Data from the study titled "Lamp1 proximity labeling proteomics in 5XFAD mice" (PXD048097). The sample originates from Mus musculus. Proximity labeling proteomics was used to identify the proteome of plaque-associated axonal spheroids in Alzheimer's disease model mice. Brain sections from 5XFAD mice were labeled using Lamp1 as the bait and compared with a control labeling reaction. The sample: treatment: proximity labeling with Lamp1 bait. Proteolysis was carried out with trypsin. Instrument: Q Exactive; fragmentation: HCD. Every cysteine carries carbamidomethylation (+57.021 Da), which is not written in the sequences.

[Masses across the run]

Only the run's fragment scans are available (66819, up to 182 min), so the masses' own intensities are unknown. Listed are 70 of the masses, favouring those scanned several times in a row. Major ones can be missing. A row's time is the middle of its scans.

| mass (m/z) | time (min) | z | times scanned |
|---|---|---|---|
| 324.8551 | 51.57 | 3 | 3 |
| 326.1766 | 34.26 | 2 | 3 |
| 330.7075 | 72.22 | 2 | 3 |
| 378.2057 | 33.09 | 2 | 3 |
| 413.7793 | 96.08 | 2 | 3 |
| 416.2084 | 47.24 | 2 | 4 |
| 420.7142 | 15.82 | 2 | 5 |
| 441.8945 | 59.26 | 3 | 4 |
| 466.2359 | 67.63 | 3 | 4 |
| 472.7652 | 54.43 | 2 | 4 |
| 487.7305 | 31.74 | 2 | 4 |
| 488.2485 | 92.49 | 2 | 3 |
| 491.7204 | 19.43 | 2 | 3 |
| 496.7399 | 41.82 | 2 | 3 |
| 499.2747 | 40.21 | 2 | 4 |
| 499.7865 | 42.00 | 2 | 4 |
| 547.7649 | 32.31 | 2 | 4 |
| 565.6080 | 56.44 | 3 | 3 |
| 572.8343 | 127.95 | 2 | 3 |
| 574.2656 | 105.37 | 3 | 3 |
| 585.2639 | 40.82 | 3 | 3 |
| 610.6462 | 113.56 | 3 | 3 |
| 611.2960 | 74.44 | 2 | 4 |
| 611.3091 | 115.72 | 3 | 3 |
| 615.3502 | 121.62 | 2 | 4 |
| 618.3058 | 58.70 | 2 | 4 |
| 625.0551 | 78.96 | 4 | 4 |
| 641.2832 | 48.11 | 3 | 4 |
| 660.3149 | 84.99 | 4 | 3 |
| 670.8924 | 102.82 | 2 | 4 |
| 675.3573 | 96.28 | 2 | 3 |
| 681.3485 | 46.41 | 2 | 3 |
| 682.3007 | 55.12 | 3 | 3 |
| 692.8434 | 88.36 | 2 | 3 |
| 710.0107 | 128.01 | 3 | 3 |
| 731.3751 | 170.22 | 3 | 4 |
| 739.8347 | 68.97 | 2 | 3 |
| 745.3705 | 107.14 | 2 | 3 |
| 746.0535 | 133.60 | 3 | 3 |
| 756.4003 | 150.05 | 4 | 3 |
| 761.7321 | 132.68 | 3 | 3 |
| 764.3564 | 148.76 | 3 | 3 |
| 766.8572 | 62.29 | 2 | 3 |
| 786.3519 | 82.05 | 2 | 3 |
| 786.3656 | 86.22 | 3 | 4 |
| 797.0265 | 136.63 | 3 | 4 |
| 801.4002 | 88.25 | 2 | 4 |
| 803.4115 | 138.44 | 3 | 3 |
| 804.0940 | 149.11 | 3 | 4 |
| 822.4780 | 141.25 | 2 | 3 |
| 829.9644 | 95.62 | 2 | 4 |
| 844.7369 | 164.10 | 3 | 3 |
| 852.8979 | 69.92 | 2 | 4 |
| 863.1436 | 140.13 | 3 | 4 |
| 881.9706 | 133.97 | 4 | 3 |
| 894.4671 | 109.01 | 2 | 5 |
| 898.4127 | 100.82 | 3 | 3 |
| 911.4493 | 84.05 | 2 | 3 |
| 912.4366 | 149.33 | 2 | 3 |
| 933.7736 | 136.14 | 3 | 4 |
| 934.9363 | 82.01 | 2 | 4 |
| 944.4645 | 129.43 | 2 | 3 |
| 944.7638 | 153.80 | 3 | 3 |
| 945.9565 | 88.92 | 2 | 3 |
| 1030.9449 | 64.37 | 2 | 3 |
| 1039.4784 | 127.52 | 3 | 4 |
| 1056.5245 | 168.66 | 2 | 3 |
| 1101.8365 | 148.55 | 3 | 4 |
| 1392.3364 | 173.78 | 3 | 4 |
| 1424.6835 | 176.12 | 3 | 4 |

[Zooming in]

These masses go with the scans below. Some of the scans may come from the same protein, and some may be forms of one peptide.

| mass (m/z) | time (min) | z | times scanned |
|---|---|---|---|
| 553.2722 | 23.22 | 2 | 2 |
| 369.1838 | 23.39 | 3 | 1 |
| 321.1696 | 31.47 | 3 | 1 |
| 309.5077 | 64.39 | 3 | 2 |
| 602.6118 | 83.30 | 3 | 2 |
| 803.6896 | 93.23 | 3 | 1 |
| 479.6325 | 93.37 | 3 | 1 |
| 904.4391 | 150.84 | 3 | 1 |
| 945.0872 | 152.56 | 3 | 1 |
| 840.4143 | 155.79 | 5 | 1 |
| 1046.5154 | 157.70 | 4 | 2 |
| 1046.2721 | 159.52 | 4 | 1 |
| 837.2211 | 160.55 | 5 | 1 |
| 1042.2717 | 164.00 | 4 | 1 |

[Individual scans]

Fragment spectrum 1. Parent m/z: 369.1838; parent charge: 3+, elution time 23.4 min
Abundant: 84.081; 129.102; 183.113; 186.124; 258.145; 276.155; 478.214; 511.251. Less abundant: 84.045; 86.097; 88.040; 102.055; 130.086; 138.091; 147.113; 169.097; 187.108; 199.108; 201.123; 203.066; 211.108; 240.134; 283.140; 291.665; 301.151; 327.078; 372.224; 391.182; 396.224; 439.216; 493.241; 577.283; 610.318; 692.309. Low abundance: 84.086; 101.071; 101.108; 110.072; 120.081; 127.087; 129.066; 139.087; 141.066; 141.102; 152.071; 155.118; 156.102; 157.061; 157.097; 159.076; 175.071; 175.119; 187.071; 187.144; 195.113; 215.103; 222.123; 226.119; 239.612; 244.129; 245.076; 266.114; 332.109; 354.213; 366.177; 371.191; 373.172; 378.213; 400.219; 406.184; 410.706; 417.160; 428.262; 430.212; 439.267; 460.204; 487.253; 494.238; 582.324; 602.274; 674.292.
Peak labels: immonium E-H2O (84.045), immonium K-NH3 (84.081), immonium D (88.040), immonium K (101.108), a1 (102.055), y1-H2O (129.102), y1-NH3 (130.086), y1 (147.113), internal VG (157.097), internal VS-H2O (169.097), internal SD-CO (175.071), internal GK (186.124), internal VS (187.108), b4-NH3^2 (199.108), a2 (201.123), internal SD (203.066), b2-H2O (211.108), internal DV (215.103), y4^2 (239.612), internal KD (244.129), internal DE (245.076), a3 (258.145), y2 (276.155), internal GKD (301.151), internal SDE (332.109), y3-H2O (373.172), y3 (391.182), b4-H2O (396.224), internal VGKD (400.219), y7^2 (410.706), internal DVSD (417.160), y8-H2O^2 (430.212), y8^2 (439.216), y4-H2O (460.204), y4 (478.214), b5-H2O (511.251), y5 (577.283), b6-H2O (610.318), y6-H2O (674.292), y6 (692.309)
Proposed peptide: EVGKDVSDEK - confident
From: Citrate synthase, mitochondrial (Cs, Q9CZU6)

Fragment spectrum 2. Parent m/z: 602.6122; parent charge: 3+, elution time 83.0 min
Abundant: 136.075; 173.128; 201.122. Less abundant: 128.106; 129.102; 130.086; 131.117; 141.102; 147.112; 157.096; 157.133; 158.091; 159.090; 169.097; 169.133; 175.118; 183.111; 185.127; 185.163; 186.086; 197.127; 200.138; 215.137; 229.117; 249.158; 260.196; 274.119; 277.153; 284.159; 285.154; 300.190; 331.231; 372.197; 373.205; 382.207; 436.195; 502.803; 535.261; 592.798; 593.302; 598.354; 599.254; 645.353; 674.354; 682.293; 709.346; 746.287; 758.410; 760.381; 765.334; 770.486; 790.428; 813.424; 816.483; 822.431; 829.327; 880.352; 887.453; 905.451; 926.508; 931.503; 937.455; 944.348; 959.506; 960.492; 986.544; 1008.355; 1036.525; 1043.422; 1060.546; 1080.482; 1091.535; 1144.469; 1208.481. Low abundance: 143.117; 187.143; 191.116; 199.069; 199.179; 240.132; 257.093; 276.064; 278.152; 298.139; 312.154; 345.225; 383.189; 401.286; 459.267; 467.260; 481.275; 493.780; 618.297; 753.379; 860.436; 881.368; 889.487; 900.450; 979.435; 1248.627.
Peak labels: immonium Y (136.075), y1-NH3 (158.091), a2 (173.128), y1 (175.118), b2-H2O (183.111), b2 (201.122), internal VGQ (285.154), b3 (300.190), b5-H2O (467.260), b6 (598.354), y6 (746.287), y7-CH4SO (829.327), y8 (1008.355), y9-CH4SO (1043.422), y10-CH4SO (1144.469), y10 (1208.481)
Proposed peptide: TVVGQITVDM[+15.9949]M[+31.9898]YGGMR - unlikely; else TVVGQITVDM[+15.9949]MYGGM[+31.9898]R - unlikely
The peaks do not settle the modification site.
From: Citrate synthase, mitochondrial (Cs, Q9CZU6), if the peptide is right

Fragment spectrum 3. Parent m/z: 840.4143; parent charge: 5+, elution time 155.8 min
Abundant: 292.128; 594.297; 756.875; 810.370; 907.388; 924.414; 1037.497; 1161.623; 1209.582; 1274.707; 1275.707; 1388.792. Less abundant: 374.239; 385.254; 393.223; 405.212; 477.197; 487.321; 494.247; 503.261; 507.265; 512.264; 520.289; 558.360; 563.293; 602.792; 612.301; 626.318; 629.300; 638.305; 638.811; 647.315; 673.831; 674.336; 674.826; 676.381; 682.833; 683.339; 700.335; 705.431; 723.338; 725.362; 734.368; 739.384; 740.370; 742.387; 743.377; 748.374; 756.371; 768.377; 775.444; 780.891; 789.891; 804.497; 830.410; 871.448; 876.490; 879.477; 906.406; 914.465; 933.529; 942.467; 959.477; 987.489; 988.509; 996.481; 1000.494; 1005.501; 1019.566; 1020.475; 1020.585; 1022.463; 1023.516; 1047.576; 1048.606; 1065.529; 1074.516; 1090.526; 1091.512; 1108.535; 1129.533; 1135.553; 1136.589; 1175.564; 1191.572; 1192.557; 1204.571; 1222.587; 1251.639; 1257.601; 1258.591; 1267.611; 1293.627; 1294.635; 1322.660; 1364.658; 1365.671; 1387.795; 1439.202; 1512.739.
Peak labels: y3 (393.223), internal TM[+15.9949]LD (477.197), b10-H2O^2 (503.261), y4 (507.265), b10^2 (512.264), internal PSHVV (520.289), internal PTNLH (563.293), y5 (594.297), b12^2 (626.318), b13-H2O^2 (674.336), b13-NH3^2 (674.826), b7 (676.381), b13^2 (683.339), y6 (723.338), b14^2 (756.875), b8 (775.444), y7 (810.370), b9 (876.490), y8-H2O (906.406), y8-NH3 (907.388), y8 (924.414), b27^3 (959.477), y9-NH3 (1020.475), b10 (1023.516), y9 (1037.497), y10-H2O (1090.526), y10-NH3 (1091.512), y10 (1108.535), y11-H2O (1191.572), y11-NH3 (1192.557), y11 (1209.582), b12 (1251.639), b23-H2O^2 (1258.591), b23^2 (1267.611), y12 (1322.660), b13 (1365.671), b14 (1512.739)
Proposed peptide: AALPSHVVTM[+15.9949]LDNFPTNLHPM[+15.9949]SQLSAAITALNSESNFAR - probable
From: Citrate synthase, mitochondrial (Cs, Q9CZU6)

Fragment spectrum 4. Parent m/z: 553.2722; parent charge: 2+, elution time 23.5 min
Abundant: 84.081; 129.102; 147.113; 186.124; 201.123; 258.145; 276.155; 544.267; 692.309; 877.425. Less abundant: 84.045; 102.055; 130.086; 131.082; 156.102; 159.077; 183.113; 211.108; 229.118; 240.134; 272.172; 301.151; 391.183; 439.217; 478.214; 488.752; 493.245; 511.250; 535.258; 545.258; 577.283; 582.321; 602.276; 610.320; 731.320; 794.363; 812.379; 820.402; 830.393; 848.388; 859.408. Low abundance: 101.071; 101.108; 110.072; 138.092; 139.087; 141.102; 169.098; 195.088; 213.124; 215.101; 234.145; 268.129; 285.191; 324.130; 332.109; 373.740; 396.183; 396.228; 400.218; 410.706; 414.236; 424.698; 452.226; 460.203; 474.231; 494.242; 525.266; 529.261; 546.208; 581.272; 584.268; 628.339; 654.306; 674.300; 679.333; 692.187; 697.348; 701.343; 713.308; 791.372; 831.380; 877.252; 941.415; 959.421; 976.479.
Same neutral mass as scan 1, at another charge and at about the same time. Recurring here: that scan's y1, y2, y3, y4, y5, y6, y7^2 and y8^2.
Peak labels: immonium E-H2O (84.045), immonium K-NH3 (84.081), immonium K (101.108), a1 (102.055), y1-H2O (129.102), y1-NH3 (130.086), y1 (147.113), internal GK (186.124), a2 (201.123), b2-H2O (211.108), internal DV (215.101), b2 (229.118), a3 (258.145), b3-H2O (268.129), y2 (276.155), internal VGK (285.191), internal GKD (301.151), internal SDE (332.109), y3 (391.183), b4-H2O (396.228), internal VGKD (400.218), y7^2 (410.706), b4 (414.236), y8^2 (439.217), y4-H2O (460.203), y4 (478.214), y9^2 (488.752), b5-H2O (511.250), b5 (529.261), prec-H2O^2 (544.267), y5 (577.283), b6-H2O (610.320), y6-H2O (674.300), y6 (692.309), b7-H2O (697.348), b8-H2O (812.379), y7 (820.402), b8 (830.393), y8-H2O (859.408), y8 (877.425), b9-H2O (941.415), b9 (959.421)
Proposed peptide: EVGKDVSDEK - confident
From: Citrate synthase, mitochondrial (Cs, Q9CZU6)

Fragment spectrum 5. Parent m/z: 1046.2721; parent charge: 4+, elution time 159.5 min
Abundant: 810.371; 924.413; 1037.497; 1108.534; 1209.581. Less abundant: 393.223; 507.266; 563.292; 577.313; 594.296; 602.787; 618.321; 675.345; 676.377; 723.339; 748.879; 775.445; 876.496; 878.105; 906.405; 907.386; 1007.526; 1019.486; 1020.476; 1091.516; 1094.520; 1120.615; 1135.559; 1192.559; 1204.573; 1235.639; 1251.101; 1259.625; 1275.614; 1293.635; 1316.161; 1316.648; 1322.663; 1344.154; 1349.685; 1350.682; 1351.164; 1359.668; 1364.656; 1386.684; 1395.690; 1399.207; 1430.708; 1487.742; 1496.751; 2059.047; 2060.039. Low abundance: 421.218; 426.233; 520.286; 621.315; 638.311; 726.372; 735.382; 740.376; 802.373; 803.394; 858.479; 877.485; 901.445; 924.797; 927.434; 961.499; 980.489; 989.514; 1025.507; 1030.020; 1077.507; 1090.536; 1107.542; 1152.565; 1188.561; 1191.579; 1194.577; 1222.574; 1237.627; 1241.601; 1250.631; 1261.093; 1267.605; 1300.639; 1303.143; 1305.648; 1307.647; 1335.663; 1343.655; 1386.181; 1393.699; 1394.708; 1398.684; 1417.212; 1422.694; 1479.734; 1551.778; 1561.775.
Relative to scan 3, the neutral mass is about 15.98 Da lighter. Recurring here: that scan's y5, y6, y7, y8, y9, y10, y11 and y12. Moved by the same mass, divided by the ion's charge: scan 3's b10 to 1007.526, b12 to 1235.639, b12^2 to 618.321, b13 to 1349.685, b13^2 to 675.345.
Peak labels: y3 (393.223), internal PSHV (421.218), internal PTNL (426.233), y4 (507.266), internal PSHVV (520.286), internal PTNLH (563.292), b6 (577.313), y5 (594.296), b12^2 (618.321), b13^2 (675.345), b7 (676.377), y6 (723.339), b14^2 (748.879), b8 (775.445), y7 (810.371), b9-H2O (858.479), b9 (876.496), y8-H2O (906.405), y8-NH3 (907.386), y8 (924.413), b18^2 (961.499), b10-H2O (989.514), b10 (1007.526), y9-H2O (1019.486), y9-NH3 (1020.476), b29^3 (1025.507), b19^2 (1030.020), y9 (1037.497), y10-NH3 (1091.516), y10 (1108.534), b11 (1120.615), y11-H2O (1191.579), y11-NH3 (1192.559), y11 (1209.581), b12 (1235.639), b23-NH3^2 (1251.101), y12-NH3 (1305.648), b24-NH3^2 (1307.647), b24^2 (1316.161), y12 (1322.663), y25^2 (1343.655), y25^2 M+1 (1344.154), b13 (1349.685), b13 M+1 (1350.682), b25-NH3^2 (1351.164), b25^2 (1359.668), b26-H2O^2 (1386.181), b26-NH3^2 (1386.684), y13 (1393.699), y13 M+1 (1394.708), b27^2 (1430.708), b14-NH3 (1479.734), b14 (1496.751), y15 (1551.778), b19 (2059.047), y20-CH4SO (2060.039)
Proposed peptide: AALPSHVVTMLDNFPTNLHPM[+15.9949]SQLSAAITALNSESNFAR - confident
From: Citrate synthase, mitochondrial (Cs, Q9CZU6)

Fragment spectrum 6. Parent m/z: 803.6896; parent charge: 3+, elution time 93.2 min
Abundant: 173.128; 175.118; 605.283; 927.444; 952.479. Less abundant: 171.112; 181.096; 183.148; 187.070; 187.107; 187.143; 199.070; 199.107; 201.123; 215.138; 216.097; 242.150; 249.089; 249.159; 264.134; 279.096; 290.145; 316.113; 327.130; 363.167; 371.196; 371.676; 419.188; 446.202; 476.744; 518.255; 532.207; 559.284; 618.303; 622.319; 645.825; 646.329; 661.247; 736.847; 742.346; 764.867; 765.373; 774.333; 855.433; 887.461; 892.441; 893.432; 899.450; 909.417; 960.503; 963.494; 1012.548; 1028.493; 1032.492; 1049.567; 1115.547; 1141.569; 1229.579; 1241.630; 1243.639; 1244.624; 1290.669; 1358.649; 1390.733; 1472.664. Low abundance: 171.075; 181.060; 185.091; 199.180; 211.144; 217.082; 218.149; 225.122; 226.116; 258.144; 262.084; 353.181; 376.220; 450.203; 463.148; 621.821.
Peak labels: a2 (171.112), y1 (175.118), b2-H2O (181.096), internal PI-CO (183.148), internal AD (187.070), internal SV (187.107), b2 (199.107), internal PI (211.144), internal TM[+15.9949] (249.089), internal YD (279.096), y2 (290.145), internal ADE (316.113), b4-CH4SO (353.181), y6-NH3^2 (363.167), y6^2 (371.676), y3 (419.188), internal M[+15.9949]ADE (463.148), y8^2 (476.744), y4 (518.255), b5 (532.207), y5 (605.283), b6 (661.247), y12^2 (736.847), y6 (742.346), b7 (774.333), y7 (855.433), y8 (952.479), y9 (1115.547), y10 (1229.579), y12 (1472.664)
Proposed peptide: PTM[+15.9949]ADELYDQNYPIHSVEDR - confident
From: Glycine amidinotransferase, mitochondrial (Gatm, Q9D964)

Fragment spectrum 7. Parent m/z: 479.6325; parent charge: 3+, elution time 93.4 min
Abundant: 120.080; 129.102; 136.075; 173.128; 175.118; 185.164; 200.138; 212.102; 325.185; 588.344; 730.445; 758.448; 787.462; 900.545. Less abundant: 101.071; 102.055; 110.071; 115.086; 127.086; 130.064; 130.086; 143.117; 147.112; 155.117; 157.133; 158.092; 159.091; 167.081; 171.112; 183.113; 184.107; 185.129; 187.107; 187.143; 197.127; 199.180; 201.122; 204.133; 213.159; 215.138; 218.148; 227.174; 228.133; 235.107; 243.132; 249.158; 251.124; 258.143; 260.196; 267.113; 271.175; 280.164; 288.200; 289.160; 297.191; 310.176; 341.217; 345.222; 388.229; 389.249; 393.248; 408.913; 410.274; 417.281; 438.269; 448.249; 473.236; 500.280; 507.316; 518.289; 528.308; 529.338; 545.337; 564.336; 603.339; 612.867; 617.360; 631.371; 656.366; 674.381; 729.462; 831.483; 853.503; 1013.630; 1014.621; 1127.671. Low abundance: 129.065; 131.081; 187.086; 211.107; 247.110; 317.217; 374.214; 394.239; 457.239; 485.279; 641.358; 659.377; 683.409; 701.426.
Peak labels: immonium Q (101.071), immonium E (102.055), y1-H2O (129.102), y1-NH3 (130.086), y1 (147.112), a2 (185.164), y2-H2O (200.138), y2-NH3 (201.122), b2 (213.159), y2 (218.148), internal GK[+14.0157]A (271.175), internal PNI (325.185), internal NIL (341.217), y7^2 (394.239), y11^3 (408.913), y4 (417.281), internal PNIL (438.269), internal EQGK[+14.0157] (457.239), y9^2 (507.316), y5-NH3 (528.308), y5 (545.337), y10^2 (564.336), y11^2 (612.867), y6-H2O (656.366), y6 (674.381), y7 (787.462), y8 (900.545), y9 (1013.630), y10 (1127.671)
Proposed peptide: IVPNILLEQGK[+14.0157]AK - probable
From: Citrate synthase, mitochondrial (Cs, Q9CZU6)

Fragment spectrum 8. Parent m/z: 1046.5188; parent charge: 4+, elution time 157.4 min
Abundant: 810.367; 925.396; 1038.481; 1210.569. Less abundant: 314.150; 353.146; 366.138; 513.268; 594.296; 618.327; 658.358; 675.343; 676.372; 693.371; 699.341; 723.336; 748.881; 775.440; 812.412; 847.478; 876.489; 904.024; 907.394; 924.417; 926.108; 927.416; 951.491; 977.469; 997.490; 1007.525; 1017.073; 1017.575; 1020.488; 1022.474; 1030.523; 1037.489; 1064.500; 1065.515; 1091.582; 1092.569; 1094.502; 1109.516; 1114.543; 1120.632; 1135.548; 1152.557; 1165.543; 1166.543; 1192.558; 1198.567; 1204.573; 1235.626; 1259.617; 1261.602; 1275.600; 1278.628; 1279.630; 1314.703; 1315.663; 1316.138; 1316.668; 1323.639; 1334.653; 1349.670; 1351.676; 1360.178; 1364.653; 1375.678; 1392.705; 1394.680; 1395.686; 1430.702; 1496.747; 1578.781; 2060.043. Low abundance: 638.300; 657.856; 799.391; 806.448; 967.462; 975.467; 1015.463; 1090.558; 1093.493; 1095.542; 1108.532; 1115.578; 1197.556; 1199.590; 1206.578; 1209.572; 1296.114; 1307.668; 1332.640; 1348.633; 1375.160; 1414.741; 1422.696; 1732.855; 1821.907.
Against scan 5, this peptide measures about 0.99 Da heavier. The peaks in common include scan 5's b13^2, b14, b14^2, b24^2, b27^2, y5, y6 and y7. Shifted by that mass: that scan's y8 to 925.396, y9 to 1038.481, y10 to 1109.516, y11 to 1210.569, y12 to 1323.639.
Peak labels: y5 (594.296), b12^2 (618.327), b7-H2O (658.358), b13^2 (675.343), b7 (676.372), y6 (723.336), b14^2 (748.881), b8 (775.440), y7 (810.367), b9 (876.489), y8-H2O (907.394), y8 (925.396), b10 (1007.525), y9 (1038.481), y10 (1109.516), y11-H2O (1192.558), y11 (1210.569), b12 (1235.626), b23^2 (1259.617), b24^2 (1316.138), y12 (1323.639), b13-NH3 (1332.640), b13 (1349.670), y13 (1394.680), b27^2 (1430.702), b14 (1496.747)
Proposed peptide: AALPSHVVTMLDNFPTNLHPM[+15.9949]SQLSAAITALN[+0.9840]SESNFAR - confident
From: Citrate synthase, mitochondrial (Cs, Q9CZU6)

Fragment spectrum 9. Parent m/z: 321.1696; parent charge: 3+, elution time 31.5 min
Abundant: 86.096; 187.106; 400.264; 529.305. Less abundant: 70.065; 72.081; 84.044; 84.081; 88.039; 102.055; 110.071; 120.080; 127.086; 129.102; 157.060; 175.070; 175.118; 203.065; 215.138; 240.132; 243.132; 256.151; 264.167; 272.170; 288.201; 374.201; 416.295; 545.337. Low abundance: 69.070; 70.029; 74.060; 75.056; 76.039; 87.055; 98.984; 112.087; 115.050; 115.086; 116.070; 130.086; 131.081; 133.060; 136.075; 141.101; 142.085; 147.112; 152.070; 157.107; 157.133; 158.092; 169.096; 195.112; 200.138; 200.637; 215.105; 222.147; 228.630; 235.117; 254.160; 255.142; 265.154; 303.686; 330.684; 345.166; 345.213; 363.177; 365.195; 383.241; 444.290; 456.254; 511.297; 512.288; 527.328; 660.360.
Peak labels: immonium V (72.081), immonium E-H2O (84.044), immonium K-NH3 (84.081), immonium L/I (86.096), a1 (88.039), immonium E (102.055), immonium R-NH3 (112.087), y1-H2O (157.107), y1-NH3 (158.092), internal SD-CO (175.070), y1 (175.118), a2 (187.106), y3-NH3^2 (200.138), internal SD (203.065), y4-H2O^2 (264.167), y2 (288.201), y5^2 (330.684), y6-H2O^2 (365.195), y6^2 (374.201), y3 (416.295), y4-H2O (527.328), y4 (545.337), y5 (660.360)
Proposed peptide: DVSDEKLR - confident
From: Citrate synthase, mitochondrial (Cs, Q9CZU6)

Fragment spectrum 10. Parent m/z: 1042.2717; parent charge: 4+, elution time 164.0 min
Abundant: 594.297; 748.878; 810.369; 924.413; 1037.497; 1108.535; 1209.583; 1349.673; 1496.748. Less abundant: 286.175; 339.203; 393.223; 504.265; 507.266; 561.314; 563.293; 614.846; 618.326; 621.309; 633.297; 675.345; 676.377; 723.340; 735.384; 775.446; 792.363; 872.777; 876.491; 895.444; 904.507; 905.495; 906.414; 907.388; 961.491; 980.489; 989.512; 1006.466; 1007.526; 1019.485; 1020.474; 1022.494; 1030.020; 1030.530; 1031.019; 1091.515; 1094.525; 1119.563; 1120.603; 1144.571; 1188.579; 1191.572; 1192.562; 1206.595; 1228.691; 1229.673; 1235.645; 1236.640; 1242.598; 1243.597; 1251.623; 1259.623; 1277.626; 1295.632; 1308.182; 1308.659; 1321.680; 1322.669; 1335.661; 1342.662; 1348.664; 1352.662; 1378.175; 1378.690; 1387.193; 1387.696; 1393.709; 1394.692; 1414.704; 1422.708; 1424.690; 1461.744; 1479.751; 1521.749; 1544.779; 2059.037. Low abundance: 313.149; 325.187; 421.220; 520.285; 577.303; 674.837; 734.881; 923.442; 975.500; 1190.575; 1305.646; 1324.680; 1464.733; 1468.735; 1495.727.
Relative to scan 5, this peptide measures about 16.00 Da lighter. The peaks in common include that scan's y6, y7, y8, y9, y10, y11, y12 and y13. Moved by the same mass, divided by the ion's charge: scan 5's b27^2 to 1422.708, y25^2 to 1335.661.
Peak labels: internal AIT (286.175), internal PTN (313.149), y3 (393.223), internal PSHV (421.220), b10^2 (504.265), y4 (507.266), internal PSHVV (520.285), internal PTNLH (563.293), b6 (577.303), y5 (594.297), b12^2 (618.326), b13^2 (675.345), b7 (676.377), y6 (723.340), b14^2 (748.878), b8 (775.446), y7-H2O (792.363), y7 (810.369), b9 (876.491), y8-H2O (906.414), y8-NH3 (907.388), y8 (924.413), b18^2 (961.491), b10-H2O (989.512), b10 (1007.526), y9-H2O (1019.485), y9-NH3 (1020.474), b19^2 (1030.020), b19^2 M+1 (1030.530), y9 (1037.497), y10-NH3 (1091.515), y10 (1108.535), b32^3 (1119.563), b11 (1120.603), y11-H2O (1191.572), y11-NH3 (1192.562), y11 (1209.583), b12 (1235.645), b12 M+1 (1236.640), b23-H2O^2 (1242.598), b23^2 (1251.623), y12-NH3 (1305.646), a13 (1321.680), y12 (1322.669), y25^2 (1335.661), b25-H2O^2 (1342.662), b13 (1349.673), b26-H2O^2 (1378.175), b26-NH3^2 (1378.690), b26^2 (1387.193), b26^2 M+1 (1387.696), y13 (1393.709), b27^2 (1422.708), y14 (1464.733), b14 (1496.748), b19 (2059.037)
Proposed peptide: AALPSHVVTMLDNFPTNLHPMSQLSAAITALNSESNFAR - confident
From: Citrate synthase, mitochondrial (Cs, Q9CZU6)

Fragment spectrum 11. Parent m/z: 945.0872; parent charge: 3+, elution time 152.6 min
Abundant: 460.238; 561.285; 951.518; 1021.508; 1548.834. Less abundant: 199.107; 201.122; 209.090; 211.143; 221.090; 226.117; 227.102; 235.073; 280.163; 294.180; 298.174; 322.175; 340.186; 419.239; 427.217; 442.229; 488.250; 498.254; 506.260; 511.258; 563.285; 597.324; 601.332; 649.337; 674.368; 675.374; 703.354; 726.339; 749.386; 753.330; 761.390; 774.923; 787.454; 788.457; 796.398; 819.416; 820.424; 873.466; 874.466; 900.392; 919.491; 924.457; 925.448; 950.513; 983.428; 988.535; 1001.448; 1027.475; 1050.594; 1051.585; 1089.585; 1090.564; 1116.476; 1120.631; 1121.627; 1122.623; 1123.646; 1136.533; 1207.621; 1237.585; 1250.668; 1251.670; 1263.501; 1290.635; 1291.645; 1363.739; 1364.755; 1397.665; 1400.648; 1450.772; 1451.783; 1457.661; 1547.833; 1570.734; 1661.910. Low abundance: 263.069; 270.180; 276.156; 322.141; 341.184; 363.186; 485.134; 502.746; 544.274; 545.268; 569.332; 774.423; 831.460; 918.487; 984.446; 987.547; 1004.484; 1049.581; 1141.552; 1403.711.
Peak labels: a2 (201.122), internal GYT (322.141), y3 (419.239), y8-NH3^2 (502.746), y8^2 (511.258), y5 (649.337), b6 (753.330), y6 (796.398), b7 (900.392), y7 (924.457), b8-H2O (983.428), b8 (1001.448), y8-NH3 (1004.484), y8 (1021.508), b9 (1116.476), y9 (1136.533), y10 (1237.585), b10 (1263.501), y11 (1400.648), y12 (1457.661), y13 (1570.734)
Proposed peptide: LDWSHNFTN[+0.9840]M[+15.9949]LGYTDPQFTELMR - confident
From: Citrate synthase, mitochondrial (Cs, Q9CZU6)

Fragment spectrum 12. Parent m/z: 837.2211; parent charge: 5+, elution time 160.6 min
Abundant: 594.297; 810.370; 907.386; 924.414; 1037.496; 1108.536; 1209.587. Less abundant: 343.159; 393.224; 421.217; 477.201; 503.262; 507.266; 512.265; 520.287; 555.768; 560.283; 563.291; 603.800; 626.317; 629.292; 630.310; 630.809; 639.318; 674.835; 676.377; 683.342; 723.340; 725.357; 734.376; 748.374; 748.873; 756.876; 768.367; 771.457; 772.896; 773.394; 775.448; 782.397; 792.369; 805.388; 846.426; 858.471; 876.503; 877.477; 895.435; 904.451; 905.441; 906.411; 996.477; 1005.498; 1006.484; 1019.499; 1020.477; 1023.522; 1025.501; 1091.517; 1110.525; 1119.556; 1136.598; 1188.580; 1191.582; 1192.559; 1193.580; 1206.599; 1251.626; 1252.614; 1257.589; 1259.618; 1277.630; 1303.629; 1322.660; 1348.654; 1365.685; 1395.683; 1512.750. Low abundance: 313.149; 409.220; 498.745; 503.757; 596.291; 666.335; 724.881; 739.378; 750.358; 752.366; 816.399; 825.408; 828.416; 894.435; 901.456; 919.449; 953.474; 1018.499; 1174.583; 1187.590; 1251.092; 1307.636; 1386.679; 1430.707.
Same neutral mass as scan 5, in a different charge state. A modification may sit on another residue here, which would move the fragments between the two sites. Shared peaks include that scan's y5, y6, y7, y8, y9, y10, y11 and y12.
Peak labels: internal PTN (313.149), internal LDN (343.159), y3 (393.224), internal PSHV (421.217), internal TM[+15.9949]LD (477.201), b10-H2O^2 (503.262), y4 (507.266), b10^2 (512.265), internal PSHVV (520.287), internal PTNLH (563.291), y5 (594.297), y11-H2O^2 (596.291), b12^2 (626.317), b13-NH3^2 (674.835), b7 (676.377), b13^2 (683.342), y6 (723.340), b14-NH3^2 (748.374), b14-NH3^2 M+1 (748.873), b14^2 (756.876), b21^3 (768.367), b8 (775.448), y7-H2O (792.369), y7 (810.370), b9-H2O (858.471), b9 (876.503), y8-H2O (906.411), y8-NH3 (907.386), y8 (924.414), y9-H2O (1019.499), y9-NH3 (1020.477), b10 (1023.522), b29^3 (1025.501), y9 (1037.496), y10-NH3 (1091.517), y10 (1108.536), b11 (1136.598), y11-H2O (1191.582), y11-NH3 (1192.559), y11 (1209.587), b23-NH3^2 (1251.092), b12 (1251.626), b23^2 (1259.618), b24-NH3^2 (1307.636), y12 (1322.660), b13-NH3 (1348.654), b13 (1365.685), b26-NH3^2 (1386.679), b27^2 (1430.707), b14 (1512.750)
Proposed peptide: AALPSHVVTM[+15.9949]LDNFPTNLHPMSQLSAAITALNSESNFAR - confident
From: Citrate synthase, mitochondrial (Cs, Q9CZU6)

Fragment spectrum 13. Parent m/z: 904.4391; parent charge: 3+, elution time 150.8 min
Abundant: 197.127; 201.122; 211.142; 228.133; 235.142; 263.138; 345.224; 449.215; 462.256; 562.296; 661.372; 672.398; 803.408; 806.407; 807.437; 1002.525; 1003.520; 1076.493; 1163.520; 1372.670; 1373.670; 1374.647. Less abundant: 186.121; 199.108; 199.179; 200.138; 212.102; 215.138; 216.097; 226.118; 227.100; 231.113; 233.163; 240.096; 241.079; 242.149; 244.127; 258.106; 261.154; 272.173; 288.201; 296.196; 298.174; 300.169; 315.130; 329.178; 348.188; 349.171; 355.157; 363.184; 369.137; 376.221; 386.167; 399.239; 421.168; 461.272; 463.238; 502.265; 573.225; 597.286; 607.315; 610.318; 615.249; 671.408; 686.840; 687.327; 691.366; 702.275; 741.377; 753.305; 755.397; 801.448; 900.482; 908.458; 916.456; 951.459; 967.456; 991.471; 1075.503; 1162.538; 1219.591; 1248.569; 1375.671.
Peak labels: a2 (235.142), y2-H2O (244.127), b2 (263.138), internal PLS (298.174), y3 (349.171), internal LVY (376.221), internal QEQ (386.167), internal VWL (399.239), internal YEQ (421.168), b3 (449.215), y4 (462.256), b4 (562.296), b5 (661.372), y6 (672.398), y12^2 (687.327), internal PLSCDE (702.275), y7 (801.448), y8 (916.456), y18^2 (1075.503), y9 (1076.493), y10 (1163.520), y12 (1373.670)
Proposed peptide: YVWLVYEQEQPLSCDEPILSN[+0.9840]K - possible; else YVWLVYEQEQPLSCDEPILSNK with an M+1 precursor - unlikely
A deamidated peptide is hard to tell from a heavier isotope of the unmodified one.
From: Phosphatidylethanolamine-binding protein 1 (Pebp1, P70296), if the peptide is right

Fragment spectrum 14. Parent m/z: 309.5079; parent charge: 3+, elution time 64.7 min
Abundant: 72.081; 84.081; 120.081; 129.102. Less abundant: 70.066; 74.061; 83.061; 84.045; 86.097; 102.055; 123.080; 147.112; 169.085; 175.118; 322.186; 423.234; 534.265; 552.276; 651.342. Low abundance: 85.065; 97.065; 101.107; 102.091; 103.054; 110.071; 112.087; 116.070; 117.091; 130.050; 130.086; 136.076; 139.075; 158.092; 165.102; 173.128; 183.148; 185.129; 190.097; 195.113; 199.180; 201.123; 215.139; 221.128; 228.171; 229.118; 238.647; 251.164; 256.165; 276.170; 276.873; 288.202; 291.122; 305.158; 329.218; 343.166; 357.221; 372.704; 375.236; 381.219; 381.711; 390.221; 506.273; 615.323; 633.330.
Peak labels: immonium V (72.081), immonium T (74.061), immonium E-H2O (84.045), immonium K-NH3 (84.081), immonium K (101.107), immonium E (102.055), immonium R-NH3 (112.087), immonium F (120.081), y1-NH3 (158.092), y1 (175.118), internal VE-CO (201.123), internal KV (228.171), internal VE (229.118), b2 (276.170), y2-NH3 (305.158), y2 (322.186), b3 (375.236), y6-H2O^2 (381.219), y6-NH3^2 (381.711), y6^2 (390.221), y3 (423.234), y4-H2O (534.265), y4 (552.276), y5-H2O (633.330), y5 (651.342)
Proposed peptide: FKVETFR - confident
From: Phosphatidylethanolamine-binding protein 1 (Pebp1, P70296)

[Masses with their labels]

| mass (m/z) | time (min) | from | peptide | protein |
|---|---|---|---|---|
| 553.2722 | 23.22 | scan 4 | EVGKDVSDEK | Cs |
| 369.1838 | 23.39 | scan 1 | EVGKDVSDEK | Cs |
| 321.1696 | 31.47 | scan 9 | DVSDEKLR | Cs |
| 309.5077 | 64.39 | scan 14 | FKVETFR | Pebp1 |
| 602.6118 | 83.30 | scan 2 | TVVGQITVDM[+15.9949]M[+31.9898]YGGMR (only a guess) | Cs, if the peptide is right |
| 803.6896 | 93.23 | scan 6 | PTM[+15.9949]ADELYDQNYPIHSVEDR | Gatm |
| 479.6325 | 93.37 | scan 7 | IVPNILLEQGK[+14.0157]AK | Cs |
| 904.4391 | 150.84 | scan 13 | YVWLVYEQEQPLSCDEPILSN[+0.9840]K (only a guess) | Pebp1, if the peptide is right |
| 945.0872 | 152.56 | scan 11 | LDWSHNFTN[+0.9840]M[+15.9949]LGYTDPQFTELMR | Cs |
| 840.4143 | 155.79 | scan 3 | AALPSHVVTM[+15.9949]LDNFPTNLHPM[+15.9949]SQLSAAITALNSESNFAR | Cs |
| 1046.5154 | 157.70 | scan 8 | AALPSHVVTMLDNFPTNLHPM[+15.9949]SQLSAAITALN[+0.9840]SESNFAR | Cs |
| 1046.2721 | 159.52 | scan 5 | AALPSHVVTMLDNFPTNLHPM[+15.9949]SQLSAAITALNSESNFAR | Cs |
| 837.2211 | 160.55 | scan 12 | AALPSHVVTM[+15.9949]LDNFPTNLHPMSQLSAAITALNSESNFAR | Cs |
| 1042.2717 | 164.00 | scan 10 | AALPSHVVTMLDNFPTNLHPMSQLSAAITALNSESNFAR | Cs |

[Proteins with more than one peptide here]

- Scans 1, 3, 4, 5, 7, 8, 9, 10, 11 and 12: 5 peptides of Citrate synthase, mitochondrial (Cs, Q9CZU6). These scans cover residues 145-183, 234-256, 318-329 and 383-395 of its 464 residues. Scan 2 may belong here too.